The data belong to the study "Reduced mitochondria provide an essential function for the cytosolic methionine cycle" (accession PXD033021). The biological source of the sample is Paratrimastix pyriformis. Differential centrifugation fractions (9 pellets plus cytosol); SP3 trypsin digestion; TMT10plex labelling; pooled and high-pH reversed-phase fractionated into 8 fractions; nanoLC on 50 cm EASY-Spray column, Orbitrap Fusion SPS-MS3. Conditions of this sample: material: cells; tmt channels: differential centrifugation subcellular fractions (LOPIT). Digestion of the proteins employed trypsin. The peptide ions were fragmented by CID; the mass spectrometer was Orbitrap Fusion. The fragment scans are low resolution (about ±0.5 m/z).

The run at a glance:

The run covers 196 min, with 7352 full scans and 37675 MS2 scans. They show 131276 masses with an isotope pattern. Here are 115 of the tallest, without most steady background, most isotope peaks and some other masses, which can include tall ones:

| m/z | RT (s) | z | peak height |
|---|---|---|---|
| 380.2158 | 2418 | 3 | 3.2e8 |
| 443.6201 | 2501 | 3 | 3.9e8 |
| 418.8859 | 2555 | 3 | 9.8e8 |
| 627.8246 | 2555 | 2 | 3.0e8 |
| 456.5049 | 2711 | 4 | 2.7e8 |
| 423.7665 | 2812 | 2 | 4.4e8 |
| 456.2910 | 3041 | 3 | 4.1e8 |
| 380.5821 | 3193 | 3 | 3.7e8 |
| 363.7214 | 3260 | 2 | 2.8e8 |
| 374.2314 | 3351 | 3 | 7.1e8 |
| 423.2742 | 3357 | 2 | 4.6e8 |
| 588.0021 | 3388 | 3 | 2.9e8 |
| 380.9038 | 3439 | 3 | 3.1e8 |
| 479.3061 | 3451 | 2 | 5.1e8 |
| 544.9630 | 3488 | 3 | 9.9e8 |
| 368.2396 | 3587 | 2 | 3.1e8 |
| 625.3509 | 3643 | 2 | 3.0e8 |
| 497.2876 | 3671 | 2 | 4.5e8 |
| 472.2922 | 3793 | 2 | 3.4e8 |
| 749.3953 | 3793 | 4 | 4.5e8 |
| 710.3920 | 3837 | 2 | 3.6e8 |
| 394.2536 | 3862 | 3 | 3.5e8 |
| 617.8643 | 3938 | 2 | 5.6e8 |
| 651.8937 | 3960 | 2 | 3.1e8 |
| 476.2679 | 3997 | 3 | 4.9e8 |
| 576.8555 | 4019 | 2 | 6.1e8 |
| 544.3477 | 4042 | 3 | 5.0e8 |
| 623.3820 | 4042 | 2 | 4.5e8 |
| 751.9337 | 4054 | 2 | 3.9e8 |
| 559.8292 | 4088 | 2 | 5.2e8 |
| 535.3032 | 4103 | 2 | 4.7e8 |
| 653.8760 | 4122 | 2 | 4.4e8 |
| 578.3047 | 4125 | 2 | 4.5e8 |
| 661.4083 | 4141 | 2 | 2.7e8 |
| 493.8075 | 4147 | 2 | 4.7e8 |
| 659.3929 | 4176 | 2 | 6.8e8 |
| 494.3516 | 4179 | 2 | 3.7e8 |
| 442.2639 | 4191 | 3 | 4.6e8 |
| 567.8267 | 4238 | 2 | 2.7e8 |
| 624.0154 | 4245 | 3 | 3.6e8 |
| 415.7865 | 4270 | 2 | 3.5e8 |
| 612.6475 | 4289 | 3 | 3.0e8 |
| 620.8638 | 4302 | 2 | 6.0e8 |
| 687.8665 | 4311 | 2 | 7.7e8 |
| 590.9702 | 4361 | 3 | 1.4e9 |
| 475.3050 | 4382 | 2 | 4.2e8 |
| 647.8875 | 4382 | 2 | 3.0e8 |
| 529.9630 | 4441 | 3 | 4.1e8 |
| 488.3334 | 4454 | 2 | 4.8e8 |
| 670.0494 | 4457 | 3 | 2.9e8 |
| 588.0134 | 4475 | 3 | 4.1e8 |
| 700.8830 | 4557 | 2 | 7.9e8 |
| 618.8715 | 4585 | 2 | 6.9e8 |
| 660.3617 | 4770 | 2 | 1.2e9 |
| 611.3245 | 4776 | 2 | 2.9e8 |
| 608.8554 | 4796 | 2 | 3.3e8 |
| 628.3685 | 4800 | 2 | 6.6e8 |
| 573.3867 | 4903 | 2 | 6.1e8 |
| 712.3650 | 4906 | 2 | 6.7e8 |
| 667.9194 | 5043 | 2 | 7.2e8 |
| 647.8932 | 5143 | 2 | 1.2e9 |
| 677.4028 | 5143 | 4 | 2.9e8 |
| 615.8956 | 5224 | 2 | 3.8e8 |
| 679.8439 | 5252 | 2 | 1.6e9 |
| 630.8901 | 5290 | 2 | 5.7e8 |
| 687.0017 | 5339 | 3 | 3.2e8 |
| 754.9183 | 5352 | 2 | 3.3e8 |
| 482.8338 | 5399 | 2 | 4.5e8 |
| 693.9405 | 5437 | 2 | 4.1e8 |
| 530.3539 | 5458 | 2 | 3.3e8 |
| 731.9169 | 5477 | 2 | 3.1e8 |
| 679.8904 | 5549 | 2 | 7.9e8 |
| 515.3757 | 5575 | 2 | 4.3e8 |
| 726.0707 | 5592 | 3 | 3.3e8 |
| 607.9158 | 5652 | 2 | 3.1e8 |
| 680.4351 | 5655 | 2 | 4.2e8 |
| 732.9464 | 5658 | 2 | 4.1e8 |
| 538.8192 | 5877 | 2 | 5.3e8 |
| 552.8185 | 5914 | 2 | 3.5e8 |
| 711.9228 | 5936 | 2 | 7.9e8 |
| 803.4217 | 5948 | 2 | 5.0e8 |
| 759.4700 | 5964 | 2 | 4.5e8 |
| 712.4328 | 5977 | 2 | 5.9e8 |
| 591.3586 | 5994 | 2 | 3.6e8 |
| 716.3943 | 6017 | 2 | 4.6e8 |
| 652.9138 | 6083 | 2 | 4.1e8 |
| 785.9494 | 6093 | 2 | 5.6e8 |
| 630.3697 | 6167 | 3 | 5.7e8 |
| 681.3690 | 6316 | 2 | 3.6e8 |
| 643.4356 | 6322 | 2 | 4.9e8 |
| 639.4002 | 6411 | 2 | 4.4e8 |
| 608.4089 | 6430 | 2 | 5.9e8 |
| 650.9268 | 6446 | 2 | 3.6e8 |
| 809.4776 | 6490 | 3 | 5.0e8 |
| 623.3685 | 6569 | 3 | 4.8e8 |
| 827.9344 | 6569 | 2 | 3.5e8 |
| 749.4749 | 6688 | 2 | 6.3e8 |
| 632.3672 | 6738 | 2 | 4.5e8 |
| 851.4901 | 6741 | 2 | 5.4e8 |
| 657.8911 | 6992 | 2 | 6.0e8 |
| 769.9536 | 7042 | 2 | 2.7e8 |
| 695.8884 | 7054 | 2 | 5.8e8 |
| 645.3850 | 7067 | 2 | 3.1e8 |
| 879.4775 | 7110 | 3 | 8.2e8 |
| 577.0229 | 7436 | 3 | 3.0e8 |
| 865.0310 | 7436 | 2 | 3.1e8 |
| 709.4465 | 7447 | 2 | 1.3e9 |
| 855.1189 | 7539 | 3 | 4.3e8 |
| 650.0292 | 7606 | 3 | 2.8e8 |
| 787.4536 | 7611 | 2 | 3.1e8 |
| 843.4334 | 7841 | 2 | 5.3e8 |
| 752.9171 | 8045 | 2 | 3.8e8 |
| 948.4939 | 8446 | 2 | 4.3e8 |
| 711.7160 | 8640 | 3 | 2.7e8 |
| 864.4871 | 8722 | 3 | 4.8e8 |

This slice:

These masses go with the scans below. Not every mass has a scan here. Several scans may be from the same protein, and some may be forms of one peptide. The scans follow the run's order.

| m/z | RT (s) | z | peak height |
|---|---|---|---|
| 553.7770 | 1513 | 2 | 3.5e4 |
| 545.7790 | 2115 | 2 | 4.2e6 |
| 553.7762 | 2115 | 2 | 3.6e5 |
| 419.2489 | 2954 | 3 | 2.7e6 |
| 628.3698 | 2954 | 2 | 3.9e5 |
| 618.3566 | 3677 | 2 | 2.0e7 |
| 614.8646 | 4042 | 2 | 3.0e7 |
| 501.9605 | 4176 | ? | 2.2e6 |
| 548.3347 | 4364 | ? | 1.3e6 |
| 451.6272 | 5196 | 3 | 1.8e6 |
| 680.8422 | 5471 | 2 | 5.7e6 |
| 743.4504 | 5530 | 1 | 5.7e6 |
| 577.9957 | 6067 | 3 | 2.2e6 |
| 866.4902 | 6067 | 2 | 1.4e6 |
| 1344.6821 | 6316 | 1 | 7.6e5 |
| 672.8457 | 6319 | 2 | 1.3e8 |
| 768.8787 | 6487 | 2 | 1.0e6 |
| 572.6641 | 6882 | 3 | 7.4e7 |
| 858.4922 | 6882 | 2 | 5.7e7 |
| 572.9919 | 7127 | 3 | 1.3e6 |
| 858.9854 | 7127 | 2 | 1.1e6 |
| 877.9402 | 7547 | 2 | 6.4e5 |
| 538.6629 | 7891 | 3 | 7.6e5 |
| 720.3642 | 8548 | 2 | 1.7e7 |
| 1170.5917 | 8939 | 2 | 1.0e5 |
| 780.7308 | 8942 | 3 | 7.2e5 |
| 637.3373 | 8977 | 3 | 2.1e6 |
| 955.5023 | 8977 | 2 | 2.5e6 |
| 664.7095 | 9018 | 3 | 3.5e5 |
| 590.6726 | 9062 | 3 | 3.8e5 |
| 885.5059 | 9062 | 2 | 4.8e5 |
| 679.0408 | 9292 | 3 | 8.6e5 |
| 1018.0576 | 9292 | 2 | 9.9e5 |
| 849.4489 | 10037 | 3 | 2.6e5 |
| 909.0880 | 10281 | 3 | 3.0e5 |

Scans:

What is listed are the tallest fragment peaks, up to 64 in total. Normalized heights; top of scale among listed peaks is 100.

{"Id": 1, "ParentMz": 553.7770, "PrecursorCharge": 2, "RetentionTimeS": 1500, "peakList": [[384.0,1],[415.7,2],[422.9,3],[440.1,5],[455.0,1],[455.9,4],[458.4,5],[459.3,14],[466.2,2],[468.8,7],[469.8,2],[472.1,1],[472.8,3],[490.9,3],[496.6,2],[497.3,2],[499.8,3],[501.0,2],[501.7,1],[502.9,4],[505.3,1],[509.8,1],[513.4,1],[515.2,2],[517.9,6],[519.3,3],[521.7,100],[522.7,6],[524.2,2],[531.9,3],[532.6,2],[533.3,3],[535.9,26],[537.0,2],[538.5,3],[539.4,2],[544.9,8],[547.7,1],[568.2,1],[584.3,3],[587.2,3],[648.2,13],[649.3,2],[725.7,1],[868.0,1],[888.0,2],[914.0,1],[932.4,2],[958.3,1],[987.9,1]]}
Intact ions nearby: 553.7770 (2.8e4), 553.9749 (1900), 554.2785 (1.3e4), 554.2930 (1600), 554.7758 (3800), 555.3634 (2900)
Assignment: [TMT6plex]-NDQPTM[Oxidation]R - 90%
Protein: Pyruvate:ferredoxin oxidoreductase (PAPYR_12211, A0ABQ8U3W5)
Identified fragments: 459.3 is b2; 544.9 is precursor-H2O++; 587.2 is b3; 648.2 is y5; 649.3 is y5 13C

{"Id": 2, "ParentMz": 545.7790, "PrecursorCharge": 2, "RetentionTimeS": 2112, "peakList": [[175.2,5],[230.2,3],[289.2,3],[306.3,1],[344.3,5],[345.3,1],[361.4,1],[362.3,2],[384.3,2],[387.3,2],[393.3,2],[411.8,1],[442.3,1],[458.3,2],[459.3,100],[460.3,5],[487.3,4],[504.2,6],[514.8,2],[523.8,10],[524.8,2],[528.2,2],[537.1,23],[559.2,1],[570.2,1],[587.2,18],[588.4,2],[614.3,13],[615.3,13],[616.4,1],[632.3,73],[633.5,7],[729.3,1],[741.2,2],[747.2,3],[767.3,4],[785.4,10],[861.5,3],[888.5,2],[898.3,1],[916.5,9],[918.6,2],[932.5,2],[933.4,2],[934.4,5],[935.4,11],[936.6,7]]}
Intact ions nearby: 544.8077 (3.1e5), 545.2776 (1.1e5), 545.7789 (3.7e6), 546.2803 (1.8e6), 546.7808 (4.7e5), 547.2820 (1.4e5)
Against scan 1, the neutral mass is about 16.00 Da lighter. Shared peaks include scan 1's b2 and b3. Shifted by that mass: that scan's y5 to 632.3.
Assignment: [TMT6plex]-NDQPTMR - 99%
Protein: Pyruvate:ferredoxin oxidoreductase (PAPYR_12211, A0ABQ8U3W5)
Identified fragments: 175.2 is y1; 289.2 is y2-NH3; 344.3 is b1; 459.3 is b2; 460.3 is b2 13C; 487.3 is y4-NH3; 504.2 is y4; 537.1 is precursor-H2O++; 559.2 is a3; 587.2 is b3; 588.4 is b3 13C; 614.3 is y5-H2O; 615.3 is y5-NH3; 616.4 is y5-NH3 13C; 632.3 is y5; 747.2 is y6; 767.3 is b5-H2O; 785.4 is b5; 888.5 is a6; 916.5 is b6

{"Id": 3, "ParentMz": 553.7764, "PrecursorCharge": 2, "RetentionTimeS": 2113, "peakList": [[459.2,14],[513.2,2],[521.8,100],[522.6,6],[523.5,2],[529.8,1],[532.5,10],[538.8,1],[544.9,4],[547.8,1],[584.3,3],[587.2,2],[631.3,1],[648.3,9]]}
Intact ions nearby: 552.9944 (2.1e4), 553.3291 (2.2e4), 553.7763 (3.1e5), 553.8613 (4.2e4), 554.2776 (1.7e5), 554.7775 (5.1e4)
Assignment: [TMT6plex]-NDQPTM[Oxidation]R - 90%
Protein: Pyruvate:ferredoxin oxidoreductase (PAPYR_12211, A0ABQ8U3W5)
Identified fragments: 459.2 is b2; 544.9 is precursor-H2O++; 648.3 is y5

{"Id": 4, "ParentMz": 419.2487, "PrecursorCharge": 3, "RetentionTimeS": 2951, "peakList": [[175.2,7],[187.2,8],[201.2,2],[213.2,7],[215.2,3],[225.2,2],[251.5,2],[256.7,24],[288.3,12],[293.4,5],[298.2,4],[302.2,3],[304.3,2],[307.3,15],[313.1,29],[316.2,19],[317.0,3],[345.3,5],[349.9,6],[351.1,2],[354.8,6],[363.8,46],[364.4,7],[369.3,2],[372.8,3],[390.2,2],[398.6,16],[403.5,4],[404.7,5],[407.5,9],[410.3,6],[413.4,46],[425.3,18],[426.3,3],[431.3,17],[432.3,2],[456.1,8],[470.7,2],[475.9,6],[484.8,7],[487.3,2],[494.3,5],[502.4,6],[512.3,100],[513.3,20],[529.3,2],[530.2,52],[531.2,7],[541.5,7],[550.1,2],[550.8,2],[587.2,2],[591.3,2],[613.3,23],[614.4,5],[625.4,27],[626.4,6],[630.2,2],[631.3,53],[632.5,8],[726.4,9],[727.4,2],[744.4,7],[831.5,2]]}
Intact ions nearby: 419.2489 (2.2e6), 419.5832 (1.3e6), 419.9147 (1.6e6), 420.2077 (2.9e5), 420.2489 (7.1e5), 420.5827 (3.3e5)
Assignment: [TMT6plex]-SGGVTISHLR - 99%
Protein: Pyruvate:ferredoxin oxidoreductase (PAPYR_12211, A0ABQ8U3W5)
Identified fragments: 175.2 is y1; 256.7 is y4++; 288.3 is y2; 307.3 is b5-H2O++; 313.1 is y5++; 316.2 is b5++; 363.8 is y6++; 372.8 is b6++; 407.5 is b7-H2O++; 425.3 is y3; 426.3 is y3 13C; 431.3 is b3; 432.3 is b3 13C; 484.8 is b8++; 512.3 is y4; 513.3 is y4 13C; 530.2 is b4; 531.2 is b4 13C; 613.3 is b5-H2O; 614.4 is b5-H2O 13C; 625.4 is y5; 626.4 is y5 13C; 631.3 is b5; 632.5 is b5 13C; 726.4 is y6; 727.4 is y6 13C; 744.4 is b6; 831.5 is b7

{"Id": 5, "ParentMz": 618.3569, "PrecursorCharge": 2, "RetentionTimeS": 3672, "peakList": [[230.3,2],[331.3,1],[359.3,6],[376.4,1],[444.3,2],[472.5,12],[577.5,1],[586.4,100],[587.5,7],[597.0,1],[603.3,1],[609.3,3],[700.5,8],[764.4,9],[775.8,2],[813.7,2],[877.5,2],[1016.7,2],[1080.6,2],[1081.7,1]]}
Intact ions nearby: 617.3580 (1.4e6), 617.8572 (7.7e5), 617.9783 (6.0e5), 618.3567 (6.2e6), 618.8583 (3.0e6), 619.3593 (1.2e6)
Assignment: [TMT6plex]-ELPGSM[Oxidation]K[TMT6plex] - 70%; alternatively [TMT6plex]-ELDAMAK[TMT6plex] - 30%
Protein: Pyruvate:ferredoxin oxidoreductase (PAPYR_12211, A0ABQ8U3W5), if the peptide is right
Identified fragments (top candidate): 331.3 is a1; 376.4 is y1; 444.3 is a2; 472.5 is b2; 764.4 is y5; 877.5 is y6

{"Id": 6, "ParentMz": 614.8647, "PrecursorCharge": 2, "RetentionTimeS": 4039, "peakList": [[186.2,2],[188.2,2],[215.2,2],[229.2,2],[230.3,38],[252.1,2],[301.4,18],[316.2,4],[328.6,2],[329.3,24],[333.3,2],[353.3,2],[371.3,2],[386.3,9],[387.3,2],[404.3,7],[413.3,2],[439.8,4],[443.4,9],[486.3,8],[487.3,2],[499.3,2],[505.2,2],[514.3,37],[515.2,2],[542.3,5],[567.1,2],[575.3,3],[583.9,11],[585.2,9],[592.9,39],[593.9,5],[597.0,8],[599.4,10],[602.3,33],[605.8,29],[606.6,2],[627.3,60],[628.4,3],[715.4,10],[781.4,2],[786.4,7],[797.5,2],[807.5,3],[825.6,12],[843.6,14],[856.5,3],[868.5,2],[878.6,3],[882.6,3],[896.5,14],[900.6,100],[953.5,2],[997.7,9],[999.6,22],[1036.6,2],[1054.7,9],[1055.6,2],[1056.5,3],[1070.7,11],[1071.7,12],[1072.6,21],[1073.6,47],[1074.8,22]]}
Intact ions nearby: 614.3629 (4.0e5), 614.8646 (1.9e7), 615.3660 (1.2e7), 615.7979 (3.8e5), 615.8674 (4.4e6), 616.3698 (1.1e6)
Assignment: [TMT6plex]-VGGALPTATGR - 99%
Protein: Pyruvate:ferredoxin oxidoreductase (PAPYR_12211, A0ABQ8U3W5)
Identified fragments: 215.2 is y2-NH3; 301.4 is a1; 316.2 is y3-NH3; 329.3 is b1; 333.3 is y3; 386.3 is b2; 404.3 is y4; 443.4 is b3; 486.3 is a4; 505.2 is y5; 514.3 is b4; 515.2 is b4 13C; 585.2 is y6-NH3; 599.4 is a5; 602.3 is y6; 605.8 is precursor-H2O++; 627.3 is b5; 628.4 is b5 13C; 715.4 is y7; 786.4 is y8; 807.5 is b7-H2O; 825.6 is b7; 843.6 is y9; 868.5 is a8; 878.6 is b8-H2O; 882.6 is y10-H2O; 896.5 is b8; 900.6 is y10; 997.7 is b9; 1054.7 is b10; 1055.6 is b10 13C

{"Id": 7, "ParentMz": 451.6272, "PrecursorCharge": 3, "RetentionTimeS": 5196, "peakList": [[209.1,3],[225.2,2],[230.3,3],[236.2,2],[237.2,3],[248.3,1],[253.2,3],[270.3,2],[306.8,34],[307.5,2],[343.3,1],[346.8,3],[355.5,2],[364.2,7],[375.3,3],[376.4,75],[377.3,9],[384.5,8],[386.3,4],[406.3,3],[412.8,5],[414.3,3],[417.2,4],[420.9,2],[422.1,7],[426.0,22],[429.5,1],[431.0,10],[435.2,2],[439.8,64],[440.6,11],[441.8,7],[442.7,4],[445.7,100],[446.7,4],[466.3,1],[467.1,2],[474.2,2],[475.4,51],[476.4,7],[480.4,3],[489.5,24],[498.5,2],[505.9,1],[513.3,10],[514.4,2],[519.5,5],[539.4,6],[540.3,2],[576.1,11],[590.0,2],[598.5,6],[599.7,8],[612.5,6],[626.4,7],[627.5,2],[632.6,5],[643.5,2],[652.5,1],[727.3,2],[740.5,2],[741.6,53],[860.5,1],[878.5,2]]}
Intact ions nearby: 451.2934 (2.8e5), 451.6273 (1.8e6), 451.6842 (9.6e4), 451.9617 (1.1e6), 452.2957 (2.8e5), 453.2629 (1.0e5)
Assignment: [TMT6plex]-LAVLDHVK[TMT6plex] - 99%
Protein: Pyruvate:ferredoxin oxidoreductase (PAPYR_12211, A0ABQ8U3W5)
Identified fragments: 306.8 is y3++; 364.2 is y4++; 376.4 is y1; 377.3 is y1 13C; 386.3 is a2; 414.3 is b2; 420.9 is y5++; 431.0 is b6-H2O++; 439.8 is b6++; 445.7 is precursor-H2O+++; 475.4 is y2; 476.4 is y2 13C; 489.5 is b7++; 513.3 is b3; 514.4 is b3 13C; 612.5 is y3; 626.4 is b4; 627.5 is b4 13C; 741.6 is b5

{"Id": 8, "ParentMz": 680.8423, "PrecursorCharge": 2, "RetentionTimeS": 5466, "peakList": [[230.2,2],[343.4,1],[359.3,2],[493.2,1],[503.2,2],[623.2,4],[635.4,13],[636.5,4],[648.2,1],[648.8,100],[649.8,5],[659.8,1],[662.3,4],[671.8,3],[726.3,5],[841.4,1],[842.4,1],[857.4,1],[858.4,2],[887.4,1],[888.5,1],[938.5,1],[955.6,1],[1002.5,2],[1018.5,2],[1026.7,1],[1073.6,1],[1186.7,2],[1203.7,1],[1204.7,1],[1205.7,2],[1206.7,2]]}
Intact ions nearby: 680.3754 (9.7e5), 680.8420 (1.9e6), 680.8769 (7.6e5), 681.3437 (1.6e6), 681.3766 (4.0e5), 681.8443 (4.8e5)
Assignment: [TMT6plex]-AM[Oxidation]YDFEALR - 90%
Protein: Pyruvate:ferredoxin oxidoreductase (PAPYR_12211, A0ABQ8U3W5)
Identified fragments: 359.3 is y3; 635.4 is y5; 636.5 is y5 13C; 671.8 is precursor-H2O++; 726.3 is b4; 1002.5 is b6

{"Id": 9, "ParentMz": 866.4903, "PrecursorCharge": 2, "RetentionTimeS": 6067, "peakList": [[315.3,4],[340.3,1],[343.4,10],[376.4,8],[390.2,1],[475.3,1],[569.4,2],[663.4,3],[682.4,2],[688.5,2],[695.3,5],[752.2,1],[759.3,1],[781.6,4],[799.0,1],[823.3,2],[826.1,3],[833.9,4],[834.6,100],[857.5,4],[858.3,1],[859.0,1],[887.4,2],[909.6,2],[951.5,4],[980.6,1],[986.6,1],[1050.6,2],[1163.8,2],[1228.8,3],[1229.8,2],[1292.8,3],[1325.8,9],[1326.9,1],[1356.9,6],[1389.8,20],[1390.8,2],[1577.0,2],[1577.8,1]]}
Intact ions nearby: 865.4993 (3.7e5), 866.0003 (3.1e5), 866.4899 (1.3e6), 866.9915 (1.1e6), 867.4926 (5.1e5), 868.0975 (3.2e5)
Assignment: [TMT6plex]-IPELVQANM[Oxidation]DK[TMT6plex] - 99%
Protein: Pyruvate:ferredoxin oxidoreductase (PAPYR_12211, A0ABQ8U3W5)
Identified fragments: 315.3 is a1; 343.4 is b1; 376.4 is y1; 569.4 is b3; 695.3 is y10++; 781.6 is b5; 823.3 is y5; 857.5 is precursor-H2O++; 909.6 is b6; 951.5 is y6; 980.6 is b7; 1050.6 is y7; 1163.8 is y8; 1292.8 is y9; 1356.9 is b10; 1389.8 is y10; 1390.8 is y10 13C

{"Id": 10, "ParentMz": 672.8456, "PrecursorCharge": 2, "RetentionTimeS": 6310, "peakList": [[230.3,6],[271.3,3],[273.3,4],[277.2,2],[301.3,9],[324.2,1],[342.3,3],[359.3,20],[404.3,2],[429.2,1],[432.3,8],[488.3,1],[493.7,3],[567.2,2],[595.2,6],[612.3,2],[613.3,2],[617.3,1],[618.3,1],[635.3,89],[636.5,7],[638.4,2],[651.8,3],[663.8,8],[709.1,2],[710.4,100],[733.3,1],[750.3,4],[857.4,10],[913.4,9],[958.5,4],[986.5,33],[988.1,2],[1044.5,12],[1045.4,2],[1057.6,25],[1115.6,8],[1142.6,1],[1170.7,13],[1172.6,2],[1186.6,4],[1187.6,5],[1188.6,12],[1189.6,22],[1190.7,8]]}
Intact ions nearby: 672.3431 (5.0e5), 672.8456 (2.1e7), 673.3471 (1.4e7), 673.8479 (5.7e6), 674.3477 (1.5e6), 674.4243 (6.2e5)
Compared with scan 8, this peptide measures about 15.99 Da lighter. The peaks in common include that scan's y3 and y5. Shifted by that mass: that scan's b4 to 710.4, b6 to 986.5.
Assignment: [TMT6plex]-AMYDFEALR - 99%
Protein: Pyruvate:ferredoxin oxidoreductase (PAPYR_12211, A0ABQ8U3W5)
Identified fragments: 271.3 is y2-NH3; 273.3 is a1; 301.3 is b1; 342.3 is y3-NH3; 359.3 is y3; 404.3 is a2; 432.3 is b2; 595.2 is b3; 635.3 is y5; 663.8 is precursor-H2O++; 710.4 is b4; 750.3 is y6; 857.4 is b5; 913.4 is y7; 958.5 is a6; 986.5 is b6; 1044.5 is y8; 1045.4 is y8 13C; 1057.6 is b7; 1170.7 is b8

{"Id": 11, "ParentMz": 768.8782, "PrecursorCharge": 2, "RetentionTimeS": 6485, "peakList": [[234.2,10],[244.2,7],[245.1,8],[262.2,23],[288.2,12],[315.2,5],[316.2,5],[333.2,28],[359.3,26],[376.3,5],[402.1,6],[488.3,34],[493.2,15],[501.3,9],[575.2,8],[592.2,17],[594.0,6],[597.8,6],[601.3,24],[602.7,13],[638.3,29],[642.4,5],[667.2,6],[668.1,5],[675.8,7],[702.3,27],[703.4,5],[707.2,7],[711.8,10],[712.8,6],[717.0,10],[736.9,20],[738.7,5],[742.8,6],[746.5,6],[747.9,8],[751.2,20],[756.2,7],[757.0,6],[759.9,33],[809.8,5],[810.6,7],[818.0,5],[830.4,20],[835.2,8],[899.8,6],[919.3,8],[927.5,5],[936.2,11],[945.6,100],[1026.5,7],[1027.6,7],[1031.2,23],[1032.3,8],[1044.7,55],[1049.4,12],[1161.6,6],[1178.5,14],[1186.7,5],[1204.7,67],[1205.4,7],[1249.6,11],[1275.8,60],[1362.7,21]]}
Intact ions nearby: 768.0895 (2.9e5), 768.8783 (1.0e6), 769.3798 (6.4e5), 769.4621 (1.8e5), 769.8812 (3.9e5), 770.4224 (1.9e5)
Assignment: NFAC[Carbamidomethyl]VDQTLEALR - 99%
Protein: Pyruvate:ferredoxin oxidoreductase (PAPYR_12211, A0ABQ8U3W5)
Identified fragments: 234.2 is a2; 244.2 is b2-H2O; 245.1 is b2-NH3; 262.2 is b2; 288.2 is y2; 315.2 is b3-H2O; 333.2 is b3; 359.3 is y3; 488.3 is y4; 493.2 is b4; 575.2 is b5-NH3; 592.2 is b5; 601.3 is y5; 602.7 is y10++; 638.3 is y11++; 702.3 is y6; 703.4 is y6 13C; 707.2 is b6; 711.8 is y12++; 759.9 is precursor-H2O++; 830.4 is y7; 835.2 is b7; 919.3 is b8-NH3; 927.5 is y8-H2O; 936.2 is b8; 945.6 is y8; 1026.5 is y9-H2O; 1044.7 is y9; 1049.4 is b9; 1161.6 is b10-NH3; 1178.5 is b10; 1186.7 is y10-H2O; 1204.7 is y10; 1249.6 is b11; 1275.8 is y11; 1362.7 is b12

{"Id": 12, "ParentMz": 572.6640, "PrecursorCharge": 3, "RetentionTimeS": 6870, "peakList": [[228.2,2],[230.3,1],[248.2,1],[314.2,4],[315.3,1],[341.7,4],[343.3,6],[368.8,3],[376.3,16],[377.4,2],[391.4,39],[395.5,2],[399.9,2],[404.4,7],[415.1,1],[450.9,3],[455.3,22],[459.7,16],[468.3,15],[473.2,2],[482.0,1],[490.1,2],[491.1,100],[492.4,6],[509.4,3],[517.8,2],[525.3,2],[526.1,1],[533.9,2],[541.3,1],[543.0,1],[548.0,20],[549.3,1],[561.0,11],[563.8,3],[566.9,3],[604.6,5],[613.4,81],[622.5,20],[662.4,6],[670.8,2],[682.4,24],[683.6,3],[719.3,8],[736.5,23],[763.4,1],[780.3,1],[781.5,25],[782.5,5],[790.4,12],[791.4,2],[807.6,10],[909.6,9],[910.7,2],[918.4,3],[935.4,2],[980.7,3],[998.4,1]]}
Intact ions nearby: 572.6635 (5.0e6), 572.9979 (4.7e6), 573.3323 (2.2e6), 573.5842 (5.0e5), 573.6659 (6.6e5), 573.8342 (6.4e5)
Against scan 9, this peptide measures about 16.00 Da lighter. The peaks in common include that scan's b1, b5, b6, b7 and y1. Moved by the same mass: scan 9's y5 to 807.6.
Assignment: [TMT6plex]-IPELVQANMDK[TMT6plex] - 99%
Protein: Pyruvate:ferredoxin oxidoreductase (PAPYR_12211, A0ABQ8U3W5)
Identified fragments: 343.3 is b1; 368.8 is y4++; 376.3 is y1; 377.4 is y1 13C; 391.4 is b5++; 404.4 is y5++; 455.3 is b6++; 468.3 is y6++; 473.2 is y2-H2O; 491.1 is y2 or b7++; 517.8 is y7++; 548.0 is b8++; 566.9 is precursor-H2O+++; 613.4 is b9++; 622.5 is y3; 670.8 is b10++; 682.4 is b4; 683.6 is b4 13C; 719.3 is y4-NH3; 736.5 is y4; 781.5 is b5; 782.5 is b5 13C; 790.4 is y5-NH3; 791.4 is y5-NH3 13C; 807.6 is y5; 909.6 is b6; 910.7 is b6 13C; 980.7 is b7

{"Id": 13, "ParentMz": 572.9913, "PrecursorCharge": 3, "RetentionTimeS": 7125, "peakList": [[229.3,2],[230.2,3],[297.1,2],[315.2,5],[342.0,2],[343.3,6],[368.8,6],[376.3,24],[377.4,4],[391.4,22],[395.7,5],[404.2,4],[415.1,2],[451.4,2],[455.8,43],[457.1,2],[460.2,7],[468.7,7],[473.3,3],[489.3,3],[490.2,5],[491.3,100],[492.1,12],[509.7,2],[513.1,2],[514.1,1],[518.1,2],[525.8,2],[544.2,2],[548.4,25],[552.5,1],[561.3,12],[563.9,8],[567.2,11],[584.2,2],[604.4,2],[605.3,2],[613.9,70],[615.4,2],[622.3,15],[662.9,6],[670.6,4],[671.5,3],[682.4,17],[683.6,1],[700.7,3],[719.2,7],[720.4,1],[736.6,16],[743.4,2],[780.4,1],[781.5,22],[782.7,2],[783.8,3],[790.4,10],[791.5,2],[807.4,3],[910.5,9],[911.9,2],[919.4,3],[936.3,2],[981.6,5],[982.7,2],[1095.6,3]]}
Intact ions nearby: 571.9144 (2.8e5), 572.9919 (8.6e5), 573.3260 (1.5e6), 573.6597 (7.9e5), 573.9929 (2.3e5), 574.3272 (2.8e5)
Compared with scan 12, this peptide measures about 0.98 Da heavier. The peaks in common include that scan's b5++, b8++, y1, y3, y4++, y5, y5++ and y6++.
Assignment: [TMT6plex]-IPELVQ[Deamidated]ANMDK[TMT6plex] - 99%
Protein: Pyruvate:ferredoxin oxidoreductase (PAPYR_12211, A0ABQ8U3W5)
Identified fragments: 315.2 is a1; 343.3 is b1; 368.8 is y4++; 376.3 is y1; 377.4 is y1 13C; 391.4 is b5++; 404.2 is y5++; 455.8 is b6++; 468.7 is y6++; 473.3 is y2-H2O; 491.3 is y2; 492.1 is y2 13C; 548.4 is b8++; 567.2 is precursor-H2O+++; 613.9 is b9++; 622.3 is y3; 682.4 is b4; 683.6 is b4 13C; 719.2 is y4-NH3; 720.4 is y4-NH3 13C; 781.5 is b5; 782.7 is b5 13C; 790.4 is y5-NH3; 791.5 is y5-NH3 13C; 807.4 is y5; 910.5 is b6; 919.4 is y6-NH3; 936.3 is y6; 981.6 is b7; 982.7 is b7 13C; 1095.6 is b8

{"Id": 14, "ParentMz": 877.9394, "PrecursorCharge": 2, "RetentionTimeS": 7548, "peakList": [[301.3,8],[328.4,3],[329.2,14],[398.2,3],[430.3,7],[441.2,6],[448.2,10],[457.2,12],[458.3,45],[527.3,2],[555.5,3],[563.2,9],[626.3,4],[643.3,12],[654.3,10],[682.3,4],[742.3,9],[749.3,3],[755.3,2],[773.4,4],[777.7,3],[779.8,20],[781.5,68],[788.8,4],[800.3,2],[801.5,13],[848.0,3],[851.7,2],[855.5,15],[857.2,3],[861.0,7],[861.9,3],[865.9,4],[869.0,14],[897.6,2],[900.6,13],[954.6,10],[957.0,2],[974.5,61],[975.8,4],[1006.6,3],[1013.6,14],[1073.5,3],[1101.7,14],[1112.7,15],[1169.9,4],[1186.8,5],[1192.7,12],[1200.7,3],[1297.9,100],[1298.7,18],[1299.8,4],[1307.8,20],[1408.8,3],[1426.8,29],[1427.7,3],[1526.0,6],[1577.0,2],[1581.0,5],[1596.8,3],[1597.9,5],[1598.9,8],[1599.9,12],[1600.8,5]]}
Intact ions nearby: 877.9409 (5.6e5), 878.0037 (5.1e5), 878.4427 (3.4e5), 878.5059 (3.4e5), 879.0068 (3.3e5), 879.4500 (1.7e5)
Assignment: [TMT6plex]-GVAPQVPQWDPTAC[Carbamidomethyl] - 98%
Protein: Pyruvate:ferredoxin oxidoreductase (PAPYR_12211, A0ABQ8U3W5)
Identified fragments: 430.3 is y4-H2O; 448.2 is y4; 457.2 is b3; 563.2 is y5; 654.3 is a5; 682.3 is b5; 749.3 is y6; 781.5 is b6; 869.0 is precursor-H2O++; 974.5 is y8; 1006.6 is b8; 1073.5 is y9; 1192.7 is b9; 1307.8 is b10; 1577.0 is b13

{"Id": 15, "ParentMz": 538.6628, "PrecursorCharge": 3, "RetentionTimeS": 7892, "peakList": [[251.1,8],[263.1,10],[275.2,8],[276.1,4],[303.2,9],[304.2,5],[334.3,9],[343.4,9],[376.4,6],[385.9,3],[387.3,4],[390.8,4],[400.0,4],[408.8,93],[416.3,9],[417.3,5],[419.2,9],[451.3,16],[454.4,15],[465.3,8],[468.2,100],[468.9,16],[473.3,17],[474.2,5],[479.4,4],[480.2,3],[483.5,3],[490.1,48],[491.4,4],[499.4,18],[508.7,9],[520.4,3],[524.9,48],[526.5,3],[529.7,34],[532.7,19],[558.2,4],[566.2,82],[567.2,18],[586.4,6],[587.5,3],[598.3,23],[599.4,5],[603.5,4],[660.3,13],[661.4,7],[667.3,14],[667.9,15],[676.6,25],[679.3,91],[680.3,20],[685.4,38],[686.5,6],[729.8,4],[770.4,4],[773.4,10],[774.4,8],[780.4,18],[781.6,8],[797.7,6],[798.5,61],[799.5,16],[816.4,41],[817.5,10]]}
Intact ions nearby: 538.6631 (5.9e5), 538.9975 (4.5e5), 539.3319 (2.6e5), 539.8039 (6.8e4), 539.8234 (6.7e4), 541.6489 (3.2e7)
Assignment: [TMT6plex]-IGVVSIHLFRPF - 99%
Protein: Pyruvate:ferredoxin oxidoreductase (PAPYR_12211, A0ABQ8U3W5)
Identified fragments: 263.1 is y2; 408.8 is y6++; 419.2 is y3; 465.3 is y7++; 468.2 is b7++; 499.4 is b3; 508.7 is y8++; 524.9 is b8++; 532.7 is precursor-H2O+++; 558.2 is y9++; 566.2 is y4; 567.2 is y4 13C; 598.3 is b4 or b9++; 676.6 is b10++; 679.3 is y5; 680.3 is y5 13C; 685.4 is b5; 686.5 is b5 13C; 780.4 is b6-H2O; 781.6 is b6-H2O 13C; 798.5 is b6; 799.5 is b6 13C; 816.4 is y6; 817.5 is y6 13C

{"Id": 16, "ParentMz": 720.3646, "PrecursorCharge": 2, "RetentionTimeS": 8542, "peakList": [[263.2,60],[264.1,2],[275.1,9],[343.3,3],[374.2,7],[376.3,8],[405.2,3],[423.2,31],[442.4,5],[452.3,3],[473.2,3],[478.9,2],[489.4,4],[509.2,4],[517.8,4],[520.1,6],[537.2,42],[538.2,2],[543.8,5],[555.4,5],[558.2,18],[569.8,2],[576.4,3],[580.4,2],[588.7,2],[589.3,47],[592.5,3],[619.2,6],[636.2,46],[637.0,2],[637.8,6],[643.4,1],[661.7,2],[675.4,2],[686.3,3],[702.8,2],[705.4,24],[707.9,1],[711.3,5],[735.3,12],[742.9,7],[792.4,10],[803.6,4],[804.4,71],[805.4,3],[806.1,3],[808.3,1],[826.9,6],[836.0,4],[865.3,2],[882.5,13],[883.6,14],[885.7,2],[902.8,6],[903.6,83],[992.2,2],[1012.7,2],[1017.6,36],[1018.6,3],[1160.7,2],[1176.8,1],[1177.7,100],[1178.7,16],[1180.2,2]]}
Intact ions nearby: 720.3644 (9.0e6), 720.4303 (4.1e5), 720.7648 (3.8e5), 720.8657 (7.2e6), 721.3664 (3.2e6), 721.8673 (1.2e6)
Assignment: [TMT6plex]-DGGVFVVNC[Carbamidomethyl]PF - 99%
Protein: Pyruvate:ferredoxin oxidoreductase (PAPYR_12211, A0ABQ8U3W5)
Identified fragments: 263.2 is y2; 374.2 is a2; 405.2 is y3-H2O; 423.2 is y3; 537.2 is y4; 538.2 is y4 13C; 558.2 is b4; 636.2 is y5; 705.4 is b5; 735.3 is y6; 804.4 is b6; 805.4 is b6 13C; 882.5 is y7; 903.6 is b7; 1017.6 is b8; 1018.6 is b8 13C; 1177.7 is b9; 1178.7 is b9 13C

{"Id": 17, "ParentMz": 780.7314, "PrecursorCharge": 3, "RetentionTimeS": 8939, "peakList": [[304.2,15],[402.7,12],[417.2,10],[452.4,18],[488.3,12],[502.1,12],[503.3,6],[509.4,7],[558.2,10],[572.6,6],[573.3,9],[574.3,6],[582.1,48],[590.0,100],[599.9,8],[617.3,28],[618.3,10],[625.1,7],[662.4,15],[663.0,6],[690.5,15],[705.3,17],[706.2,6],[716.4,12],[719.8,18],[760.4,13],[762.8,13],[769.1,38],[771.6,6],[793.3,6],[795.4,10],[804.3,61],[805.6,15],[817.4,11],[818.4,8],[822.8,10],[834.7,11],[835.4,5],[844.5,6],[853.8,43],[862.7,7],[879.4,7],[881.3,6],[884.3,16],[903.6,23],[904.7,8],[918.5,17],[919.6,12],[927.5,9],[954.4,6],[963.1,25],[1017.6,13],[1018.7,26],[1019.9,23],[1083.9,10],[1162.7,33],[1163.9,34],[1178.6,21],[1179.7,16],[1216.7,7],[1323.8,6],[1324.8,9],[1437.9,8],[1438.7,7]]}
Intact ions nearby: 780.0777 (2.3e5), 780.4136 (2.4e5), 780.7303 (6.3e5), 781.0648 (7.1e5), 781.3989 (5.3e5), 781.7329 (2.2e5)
Compared with scan 16, this peptide measures about 900.46 Da heavier. The peaks in common include scan 16's b4, b5, b6 and b7. Shifted by that mass: scan 16's y4 to 1437.9 (y12 here).
Assignment: [TMT6plex]-DGGVFVVN[Deamidated]C[Carbamidomethyl]PFTTVEALER - 95%
Protein: Pyruvate:ferredoxin oxidoreductase (PAPYR_12211, A0ABQ8U3W5)
Identified fragments: 304.2 is y2; 417.2 is y3; 452.4 is b7++; 488.3 is y4; 558.2 is b4; 582.1 is y10++; 590.0 is b9++; 617.3 is y5; 618.3 is y5 13C; 705.3 is b5; 706.2 is b5 13C; 716.4 is y6; 719.8 is y12++; 762.8 is b12++; 769.1 is y13++; 804.3 is b6; 817.4 is y7; 853.8 is b14-H2O++; 862.7 is b14++; 903.6 is b7; 904.7 is b7 13C; 918.5 is y8; 919.6 is y8 13C; 1083.9 is b18++; 1162.7 is y10; 1178.6 is b9; 1179.7 is b9 13C; 1437.9 is y12; 1438.7 is y12 13C

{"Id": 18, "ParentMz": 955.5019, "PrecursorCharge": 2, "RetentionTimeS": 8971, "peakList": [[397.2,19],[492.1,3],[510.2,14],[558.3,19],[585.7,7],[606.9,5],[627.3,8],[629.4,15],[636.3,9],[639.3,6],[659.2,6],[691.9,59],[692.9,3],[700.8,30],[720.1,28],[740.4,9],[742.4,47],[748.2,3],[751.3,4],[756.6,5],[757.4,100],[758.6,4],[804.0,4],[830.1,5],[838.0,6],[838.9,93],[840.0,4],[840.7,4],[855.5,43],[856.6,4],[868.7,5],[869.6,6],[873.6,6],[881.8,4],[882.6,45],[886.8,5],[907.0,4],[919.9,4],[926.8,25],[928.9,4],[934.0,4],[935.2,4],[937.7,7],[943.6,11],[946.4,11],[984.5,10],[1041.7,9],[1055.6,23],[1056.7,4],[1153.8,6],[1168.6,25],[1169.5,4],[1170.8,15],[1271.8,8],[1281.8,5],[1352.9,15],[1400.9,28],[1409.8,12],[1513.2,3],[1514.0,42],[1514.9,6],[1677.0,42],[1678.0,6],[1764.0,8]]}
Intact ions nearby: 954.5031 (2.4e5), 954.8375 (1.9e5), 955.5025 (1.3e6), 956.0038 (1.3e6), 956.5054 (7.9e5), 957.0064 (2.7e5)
Assignment: [TMT6plex]-NTIAIIADETELYSQ - 99%
Protein: Pyruvate:ferredoxin oxidoreductase (PAPYR_12211, A0ABQ8U3W5)
Identified fragments: 397.2 is y3; 510.2 is y4; 558.3 is b3; 629.4 is b4; 639.3 is y5; 740.4 is y6; 742.4 is b5; 855.5 is b6; 856.6 is b6 13C; 869.6 is y7; 926.8 is b7; 946.4 is precursor-H2O++; 984.5 is y8; 1041.7 is b8; 1055.6 is y9; 1056.7 is y9 13C; 1153.8 is b9-NH3; 1168.6 is y10; 1169.5 is y10 13C; 1170.8 is b9; 1271.8 is b10; 1281.8 is y11; 1352.9 is y12; 1400.9 is b11; 1514.0 is b12; 1514.9 is b12 13C; 1677.0 is b13; 1678.0 is b13 13C; 1764.0 is b14

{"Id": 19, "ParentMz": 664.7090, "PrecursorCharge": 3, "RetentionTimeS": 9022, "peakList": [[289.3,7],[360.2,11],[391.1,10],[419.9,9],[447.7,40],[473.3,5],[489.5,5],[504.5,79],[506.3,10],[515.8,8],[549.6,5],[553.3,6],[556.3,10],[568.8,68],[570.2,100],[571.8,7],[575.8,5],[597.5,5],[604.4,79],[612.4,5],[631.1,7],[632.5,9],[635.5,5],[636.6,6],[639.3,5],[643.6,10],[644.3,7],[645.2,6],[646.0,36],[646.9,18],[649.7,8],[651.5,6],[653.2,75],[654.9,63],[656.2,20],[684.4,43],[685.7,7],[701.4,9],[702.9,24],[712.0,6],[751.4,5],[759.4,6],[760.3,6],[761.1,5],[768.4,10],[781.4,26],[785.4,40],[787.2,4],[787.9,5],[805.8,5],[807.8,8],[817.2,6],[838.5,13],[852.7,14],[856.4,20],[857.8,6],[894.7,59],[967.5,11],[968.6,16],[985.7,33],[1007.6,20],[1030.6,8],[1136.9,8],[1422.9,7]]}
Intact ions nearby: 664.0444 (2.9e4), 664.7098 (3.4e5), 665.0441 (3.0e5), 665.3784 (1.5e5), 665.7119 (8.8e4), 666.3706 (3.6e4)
Assignment: [TMT6plex]-IYFQLLEATNPIANR - 99%
Protein: Pyruvate:ferredoxin oxidoreductase (PAPYR_12211, A0ABQ8U3W5)
Identified fragments: 289.3 is y2; 360.2 is y3; 391.1 is b4++; 419.9 is y8-H2O++; 447.7 is b5++; 473.3 is y4; 504.5 is b6++; 506.3 is b2; 553.3 is y5-NH3; 568.8 is b7++; 570.2 is y5; 604.4 is b8++; 635.5 is b3-H2O; 646.0 is b9-H2O++; 653.2 is b3; 654.9 is b9++; 684.4 is y6; 702.9 is b10-H2O++; 712.0 is b10++; 751.4 is b11-H2O++; 760.3 is b11++; 768.4 is y7-NH3; 781.4 is b4; 785.4 is y7; 807.8 is b12-H2O++; 838.5 is y8-H2O; 852.7 is b13++; 856.4 is y8; 894.7 is b5; 967.5 is y9-H2O; 985.7 is y9; 1007.6 is b6; 1422.9 is b10

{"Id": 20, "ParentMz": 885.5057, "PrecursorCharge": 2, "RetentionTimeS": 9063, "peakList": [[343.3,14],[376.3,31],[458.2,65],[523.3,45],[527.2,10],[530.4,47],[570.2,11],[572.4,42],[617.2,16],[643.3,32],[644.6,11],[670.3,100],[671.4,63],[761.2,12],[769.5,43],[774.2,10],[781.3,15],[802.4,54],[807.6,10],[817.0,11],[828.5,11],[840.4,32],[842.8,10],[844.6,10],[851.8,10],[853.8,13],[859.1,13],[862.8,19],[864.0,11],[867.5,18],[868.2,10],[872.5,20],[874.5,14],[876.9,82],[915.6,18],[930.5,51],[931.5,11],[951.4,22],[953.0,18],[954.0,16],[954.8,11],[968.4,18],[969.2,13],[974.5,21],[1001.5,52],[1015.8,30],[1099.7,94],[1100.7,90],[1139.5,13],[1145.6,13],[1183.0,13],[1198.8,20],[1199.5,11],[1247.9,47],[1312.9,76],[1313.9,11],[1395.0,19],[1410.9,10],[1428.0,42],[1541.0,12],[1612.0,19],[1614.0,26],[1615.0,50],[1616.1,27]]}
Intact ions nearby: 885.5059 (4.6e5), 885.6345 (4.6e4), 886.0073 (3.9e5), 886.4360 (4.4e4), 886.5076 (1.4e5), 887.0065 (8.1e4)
Assignment: [TMT6plex]-IN[Deamidated]NVMQAVFFK[TMT6plex] - 90%; alternatively [TMT6plex]-INN[Deamidated]VMQAVFFK[TMT6plex] - 5%
Protein: Pyruvate:ferredoxin oxidoreductase (PAPYR_12211, A0ABQ8U3W5)
Identified fragments (top candidate): 343.3 is b1; 376.3 is y1; 458.2 is b2; 523.3 is y2; 572.4 is b3; 643.3 is a4; 670.3 is y3; 769.5 is y4; 802.4 is b5; 840.4 is y5; 876.9 is precursor-H2O++; 930.5 is b6; 931.5 is b6 13C; 968.4 is y6; 1001.5 is b7; 1099.7 is y7; 1198.8 is y8; 1247.9 is b9; 1312.9 is y9; 1313.9 is y9 13C; 1395.0 is b10; 1428.0 is y10

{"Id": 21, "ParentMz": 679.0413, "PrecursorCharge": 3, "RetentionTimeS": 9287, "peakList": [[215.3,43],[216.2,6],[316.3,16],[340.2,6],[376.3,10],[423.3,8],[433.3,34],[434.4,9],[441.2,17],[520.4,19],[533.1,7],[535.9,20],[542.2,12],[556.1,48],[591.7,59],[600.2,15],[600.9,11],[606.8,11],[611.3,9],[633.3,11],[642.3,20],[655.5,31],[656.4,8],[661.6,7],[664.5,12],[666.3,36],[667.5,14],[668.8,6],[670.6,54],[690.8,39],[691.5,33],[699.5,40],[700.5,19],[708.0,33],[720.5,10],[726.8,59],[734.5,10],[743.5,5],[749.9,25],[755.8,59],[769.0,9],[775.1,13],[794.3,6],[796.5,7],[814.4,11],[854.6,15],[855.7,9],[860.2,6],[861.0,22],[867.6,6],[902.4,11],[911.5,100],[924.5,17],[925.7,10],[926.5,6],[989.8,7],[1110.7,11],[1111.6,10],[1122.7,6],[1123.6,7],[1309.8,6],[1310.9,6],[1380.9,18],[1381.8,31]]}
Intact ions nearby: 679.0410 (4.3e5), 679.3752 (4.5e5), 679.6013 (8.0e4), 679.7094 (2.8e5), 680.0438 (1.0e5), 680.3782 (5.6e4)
Assignment: [TMT6plex]-QIEVPAGWAQAPLETPV - 99%
Protein: Pyruvate:ferredoxin oxidoreductase (PAPYR_12211, A0ABQ8U3W5)
Identified fragments: 215.3 is y2; 316.3 is y3; 556.1 is b8++; 591.7 is b9++; 655.5 is y6; 656.4 is y6 13C; 690.8 is b11++; 699.5 is b4; 700.5 is b4 13C; 796.5 is b5; 854.6 is y8; 855.7 is y8 13C; 867.6 is b6; 911.5 is b15++; 924.5 is b7; 1110.7 is b8; 1309.8 is b10; 1380.9 is b11

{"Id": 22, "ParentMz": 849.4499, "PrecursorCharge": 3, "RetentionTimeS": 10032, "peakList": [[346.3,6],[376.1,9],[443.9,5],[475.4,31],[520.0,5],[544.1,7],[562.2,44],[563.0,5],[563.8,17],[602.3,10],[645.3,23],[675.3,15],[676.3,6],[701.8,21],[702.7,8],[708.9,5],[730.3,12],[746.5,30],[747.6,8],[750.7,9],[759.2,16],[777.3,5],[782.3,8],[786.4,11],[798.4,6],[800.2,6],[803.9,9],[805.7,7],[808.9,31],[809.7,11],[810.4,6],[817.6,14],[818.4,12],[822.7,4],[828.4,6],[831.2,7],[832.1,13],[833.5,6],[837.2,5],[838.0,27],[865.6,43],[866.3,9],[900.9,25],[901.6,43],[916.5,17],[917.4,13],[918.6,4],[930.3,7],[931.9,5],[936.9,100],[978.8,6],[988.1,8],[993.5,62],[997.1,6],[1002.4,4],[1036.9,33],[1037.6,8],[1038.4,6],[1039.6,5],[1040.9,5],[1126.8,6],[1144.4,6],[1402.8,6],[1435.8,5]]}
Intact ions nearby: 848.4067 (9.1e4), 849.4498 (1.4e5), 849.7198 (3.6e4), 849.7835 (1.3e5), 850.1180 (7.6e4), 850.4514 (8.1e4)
Assignment: [TMT6plex]-EQGSVGEPLYLDVLAALSQN[Deamidated]GR - 55%; alternatively [TMT6plex]-EQGSVGEPLYLDVLAALSQ[Deamidated]NGR - 40%
Protein: Pyruvate:ferredoxin oxidoreductase (PAPYR_12211, A0ABQ8U3W5)
Identified fragments (top candidate): 475.4 is y4; 562.2 is y5; 563.8 is y11-H2O++ or b9++; 645.3 is b10++; 675.3 is y6; 676.3 is y6 13C; 701.8 is b11++ or y13-H2O++; 730.3 is b5; 746.5 is y7; 747.6 is y7 13C; 750.7 is b12-H2O++; 808.9 is b13++; 817.6 is y8; 865.6 is b14++; 916.5 is b7; 917.4 is b7 13C; 936.9 is b16++; 993.5 is b17++; 1036.9 is b18++; 1126.8 is b9; 1402.8 is b11

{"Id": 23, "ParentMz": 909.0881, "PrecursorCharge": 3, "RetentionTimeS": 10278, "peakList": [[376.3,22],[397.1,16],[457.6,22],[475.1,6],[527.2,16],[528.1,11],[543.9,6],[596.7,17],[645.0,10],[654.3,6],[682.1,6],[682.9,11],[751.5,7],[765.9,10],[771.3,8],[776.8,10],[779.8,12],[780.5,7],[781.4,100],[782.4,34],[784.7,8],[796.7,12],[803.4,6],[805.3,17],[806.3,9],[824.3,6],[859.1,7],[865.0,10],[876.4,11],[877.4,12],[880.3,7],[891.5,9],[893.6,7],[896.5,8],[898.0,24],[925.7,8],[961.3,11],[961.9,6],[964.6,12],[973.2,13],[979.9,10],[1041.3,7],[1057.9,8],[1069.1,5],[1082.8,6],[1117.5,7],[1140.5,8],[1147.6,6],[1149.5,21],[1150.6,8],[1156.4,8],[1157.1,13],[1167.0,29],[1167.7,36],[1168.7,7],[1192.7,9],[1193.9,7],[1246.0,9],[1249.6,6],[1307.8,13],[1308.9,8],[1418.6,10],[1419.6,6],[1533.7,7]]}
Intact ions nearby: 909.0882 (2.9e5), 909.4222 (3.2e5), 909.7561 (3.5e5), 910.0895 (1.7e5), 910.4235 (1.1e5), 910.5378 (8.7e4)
Relative to scan 14, the neutral mass is about 970.38 Da heavier. Recurring here: scan 14's b3, b6, b9 and b10. Moved by the same mass: that scan's y4 to 1418.6 (y12 here), y5 to 1533.7 (y13 here).
Assignment: [TMT6plex]-GVAPQVPQWDPTAC[Carbamidomethyl]IAC[Carbamidomethyl]TFC[Carbamidomethyl]SM - 99%
Protein: Pyruvate:ferredoxin oxidoreductase (PAPYR_12211, A0ABQ8U3W5)
Identified fragments: 397.1 is y3; 457.6 is b3; 781.4 is b6; 782.4 is b6 13C; 805.3 is y6; 806.3 is y6 13C; 876.4 is y7; 925.7 is b15++; 961.3 is b16++; 1041.3 is b17++; 1082.8 is b18-H2O++; 1149.5 is y9; 1150.6 is y9 13C; 1156.4 is b19-H2O++; 1192.7 is b9; 1193.9 is b9 13C; 1307.8 is b10; 1308.9 is b10 13C; 1418.6 is y12; 1419.6 is y12 13C; 1533.7 is y13

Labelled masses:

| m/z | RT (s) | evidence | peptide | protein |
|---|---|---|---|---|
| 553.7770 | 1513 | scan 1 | [TMT6plex]-NDQPTM[Oxidation]R | Pyruvate:ferredoxin oxidoreductase (A0ABQ8U3W5) |
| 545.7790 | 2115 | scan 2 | [TMT6plex]-NDQPTMR | Pyruvate:ferredoxin oxidoreductase (A0ABQ8U3W5) |
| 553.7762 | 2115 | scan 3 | [TMT6plex]-NDQPTM[Oxidation]R | Pyruvate:ferredoxin oxidoreductase (A0ABQ8U3W5) |
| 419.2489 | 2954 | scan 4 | [TMT6plex]-SGGVTISHLR | Pyruvate:ferredoxin oxidoreductase (A0ABQ8U3W5) |
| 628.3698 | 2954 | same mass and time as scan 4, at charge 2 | [TMT6plex]-SGGVTISHLR | Pyruvate:ferredoxin oxidoreductase (A0ABQ8U3W5) |
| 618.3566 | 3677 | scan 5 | [TMT6plex]-ELPGSM[Oxidation]K[TMT6plex] (uncertain) | Pyruvate:ferredoxin oxidoreductase (A0ABQ8U3W5), if the peptide is right |
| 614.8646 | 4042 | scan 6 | [TMT6plex]-VGGALPTATGR | Pyruvate:ferredoxin oxidoreductase (A0ABQ8U3W5) |
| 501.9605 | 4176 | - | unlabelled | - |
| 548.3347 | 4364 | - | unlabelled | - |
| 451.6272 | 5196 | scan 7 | [TMT6plex]-LAVLDHVK[TMT6plex] | Pyruvate:ferredoxin oxidoreductase (A0ABQ8U3W5) |
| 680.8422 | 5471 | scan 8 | [TMT6plex]-AM[Oxidation]YDFEALR | Pyruvate:ferredoxin oxidoreductase (A0ABQ8U3W5) |
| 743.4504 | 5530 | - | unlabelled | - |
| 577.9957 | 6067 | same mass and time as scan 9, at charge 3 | [TMT6plex]-IPELVQANM[Oxidation]DK[TMT6plex] | Pyruvate:ferredoxin oxidoreductase (A0ABQ8U3W5) |
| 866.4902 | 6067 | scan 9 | [TMT6plex]-IPELVQANM[Oxidation]DK[TMT6plex] | Pyruvate:ferredoxin oxidoreductase (A0ABQ8U3W5) |
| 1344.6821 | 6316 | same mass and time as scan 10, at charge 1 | [TMT6plex]-AMYDFEALR | Pyruvate:ferredoxin oxidoreductase (A0ABQ8U3W5) |
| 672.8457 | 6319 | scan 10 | [TMT6plex]-AMYDFEALR | Pyruvate:ferredoxin oxidoreductase (A0ABQ8U3W5) |
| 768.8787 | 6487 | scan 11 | NFAC[Carbamidomethyl]VDQTLEALR | Pyruvate:ferredoxin oxidoreductase (A0ABQ8U3W5) |
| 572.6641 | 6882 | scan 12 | [TMT6plex]-IPELVQANMDK[TMT6plex] | Pyruvate:ferredoxin oxidoreductase (A0ABQ8U3W5) |
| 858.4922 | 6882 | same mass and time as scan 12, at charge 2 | [TMT6plex]-IPELVQANMDK[TMT6plex] | Pyruvate:ferredoxin oxidoreductase (A0ABQ8U3W5) |
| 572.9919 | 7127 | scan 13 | [TMT6plex]-IPELVQ[Deamidated]ANMDK[TMT6plex] | Pyruvate:ferredoxin oxidoreductase (A0ABQ8U3W5) |
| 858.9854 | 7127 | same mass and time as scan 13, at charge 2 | [TMT6plex]-IPELVQ[Deamidated]ANMDK[TMT6plex] | Pyruvate:ferredoxin oxidoreductase (A0ABQ8U3W5) |
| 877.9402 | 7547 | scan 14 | [TMT6plex]-GVAPQVPQWDPTAC[Carbamidomethyl] | Pyruvate:ferredoxin oxidoreductase (A0ABQ8U3W5) |
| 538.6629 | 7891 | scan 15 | [TMT6plex]-IGVVSIHLFRPF | Pyruvate:ferredoxin oxidoreductase (A0ABQ8U3W5) |
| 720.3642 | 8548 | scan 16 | [TMT6plex]-DGGVFVVNC[Carbamidomethyl]PF | Pyruvate:ferredoxin oxidoreductase (A0ABQ8U3W5) |
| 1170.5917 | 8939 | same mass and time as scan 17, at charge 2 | [TMT6plex]-DGGVFVVN[Deamidated]C[Carbamidomethyl]PFTTVEALER | Pyruvate:ferredoxin oxidoreductase (A0ABQ8U3W5) |
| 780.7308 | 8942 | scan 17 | [TMT6plex]-DGGVFVVN[Deamidated]C[Carbamidomethyl]PFTTVEALER | Pyruvate:ferredoxin oxidoreductase (A0ABQ8U3W5) |
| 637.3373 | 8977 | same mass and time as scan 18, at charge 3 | [TMT6plex]-NTIAIIADETELYSQ | Pyruvate:ferredoxin oxidoreductase (A0ABQ8U3W5) |
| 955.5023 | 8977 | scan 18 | [TMT6plex]-NTIAIIADETELYSQ | Pyruvate:ferredoxin oxidoreductase (A0ABQ8U3W5) |
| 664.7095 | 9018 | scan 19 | [TMT6plex]-IYFQLLEATNPIANR | Pyruvate:ferredoxin oxidoreductase (A0ABQ8U3W5) |
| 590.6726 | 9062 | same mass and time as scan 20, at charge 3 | [TMT6plex]-IN[Deamidated]NVMQAVFFK[TMT6plex] (site uncertain) | Pyruvate:ferredoxin oxidoreductase (A0ABQ8U3W5) |
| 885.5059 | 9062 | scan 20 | [TMT6plex]-IN[Deamidated]NVMQAVFFK[TMT6plex] (site uncertain) | Pyruvate:ferredoxin oxidoreductase (A0ABQ8U3W5) |
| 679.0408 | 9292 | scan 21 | [TMT6plex]-QIEVPAGWAQAPLETPV | Pyruvate:ferredoxin oxidoreductase (A0ABQ8U3W5) |
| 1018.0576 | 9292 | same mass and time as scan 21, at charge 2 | [TMT6plex]-QIEVPAGWAQAPLETPV | Pyruvate:ferredoxin oxidoreductase (A0ABQ8U3W5) |
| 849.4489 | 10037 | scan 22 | [TMT6plex]-EQGSVGEPLYLDVLAALSQN[Deamidated]GR (site uncertain) | Pyruvate:ferredoxin oxidoreductase (A0ABQ8U3W5) |
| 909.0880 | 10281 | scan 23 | [TMT6plex]-GVAPQVPQWDPTAC[Carbamidomethyl]IAC[Carbamidomethyl]TFC[Carbamidomethyl]SM | Pyruvate:ferredoxin oxidoreductase (A0ABQ8U3W5) |

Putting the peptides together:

- Scans 1, 2, 3, 4, 6, 7, 8, 9, 10, 11, 12, 13, 14, 15, 16, 17, 18, 19, 20, 21, 22 and 23: 17 peptides of Pyruvate:ferredoxin oxidoreductase (PAPYR_12211, A0ABQ8U3W5). These scans cover residues 904-912, 922-928, 936-961, 1009-1020, 1036-1065, 1151-1165, 1175-1184, 1221-1239, 1274-1284, 1317-1346, 1379-1389 and 1394-1415 of its 1870 residues. Scan 5 may belong here too.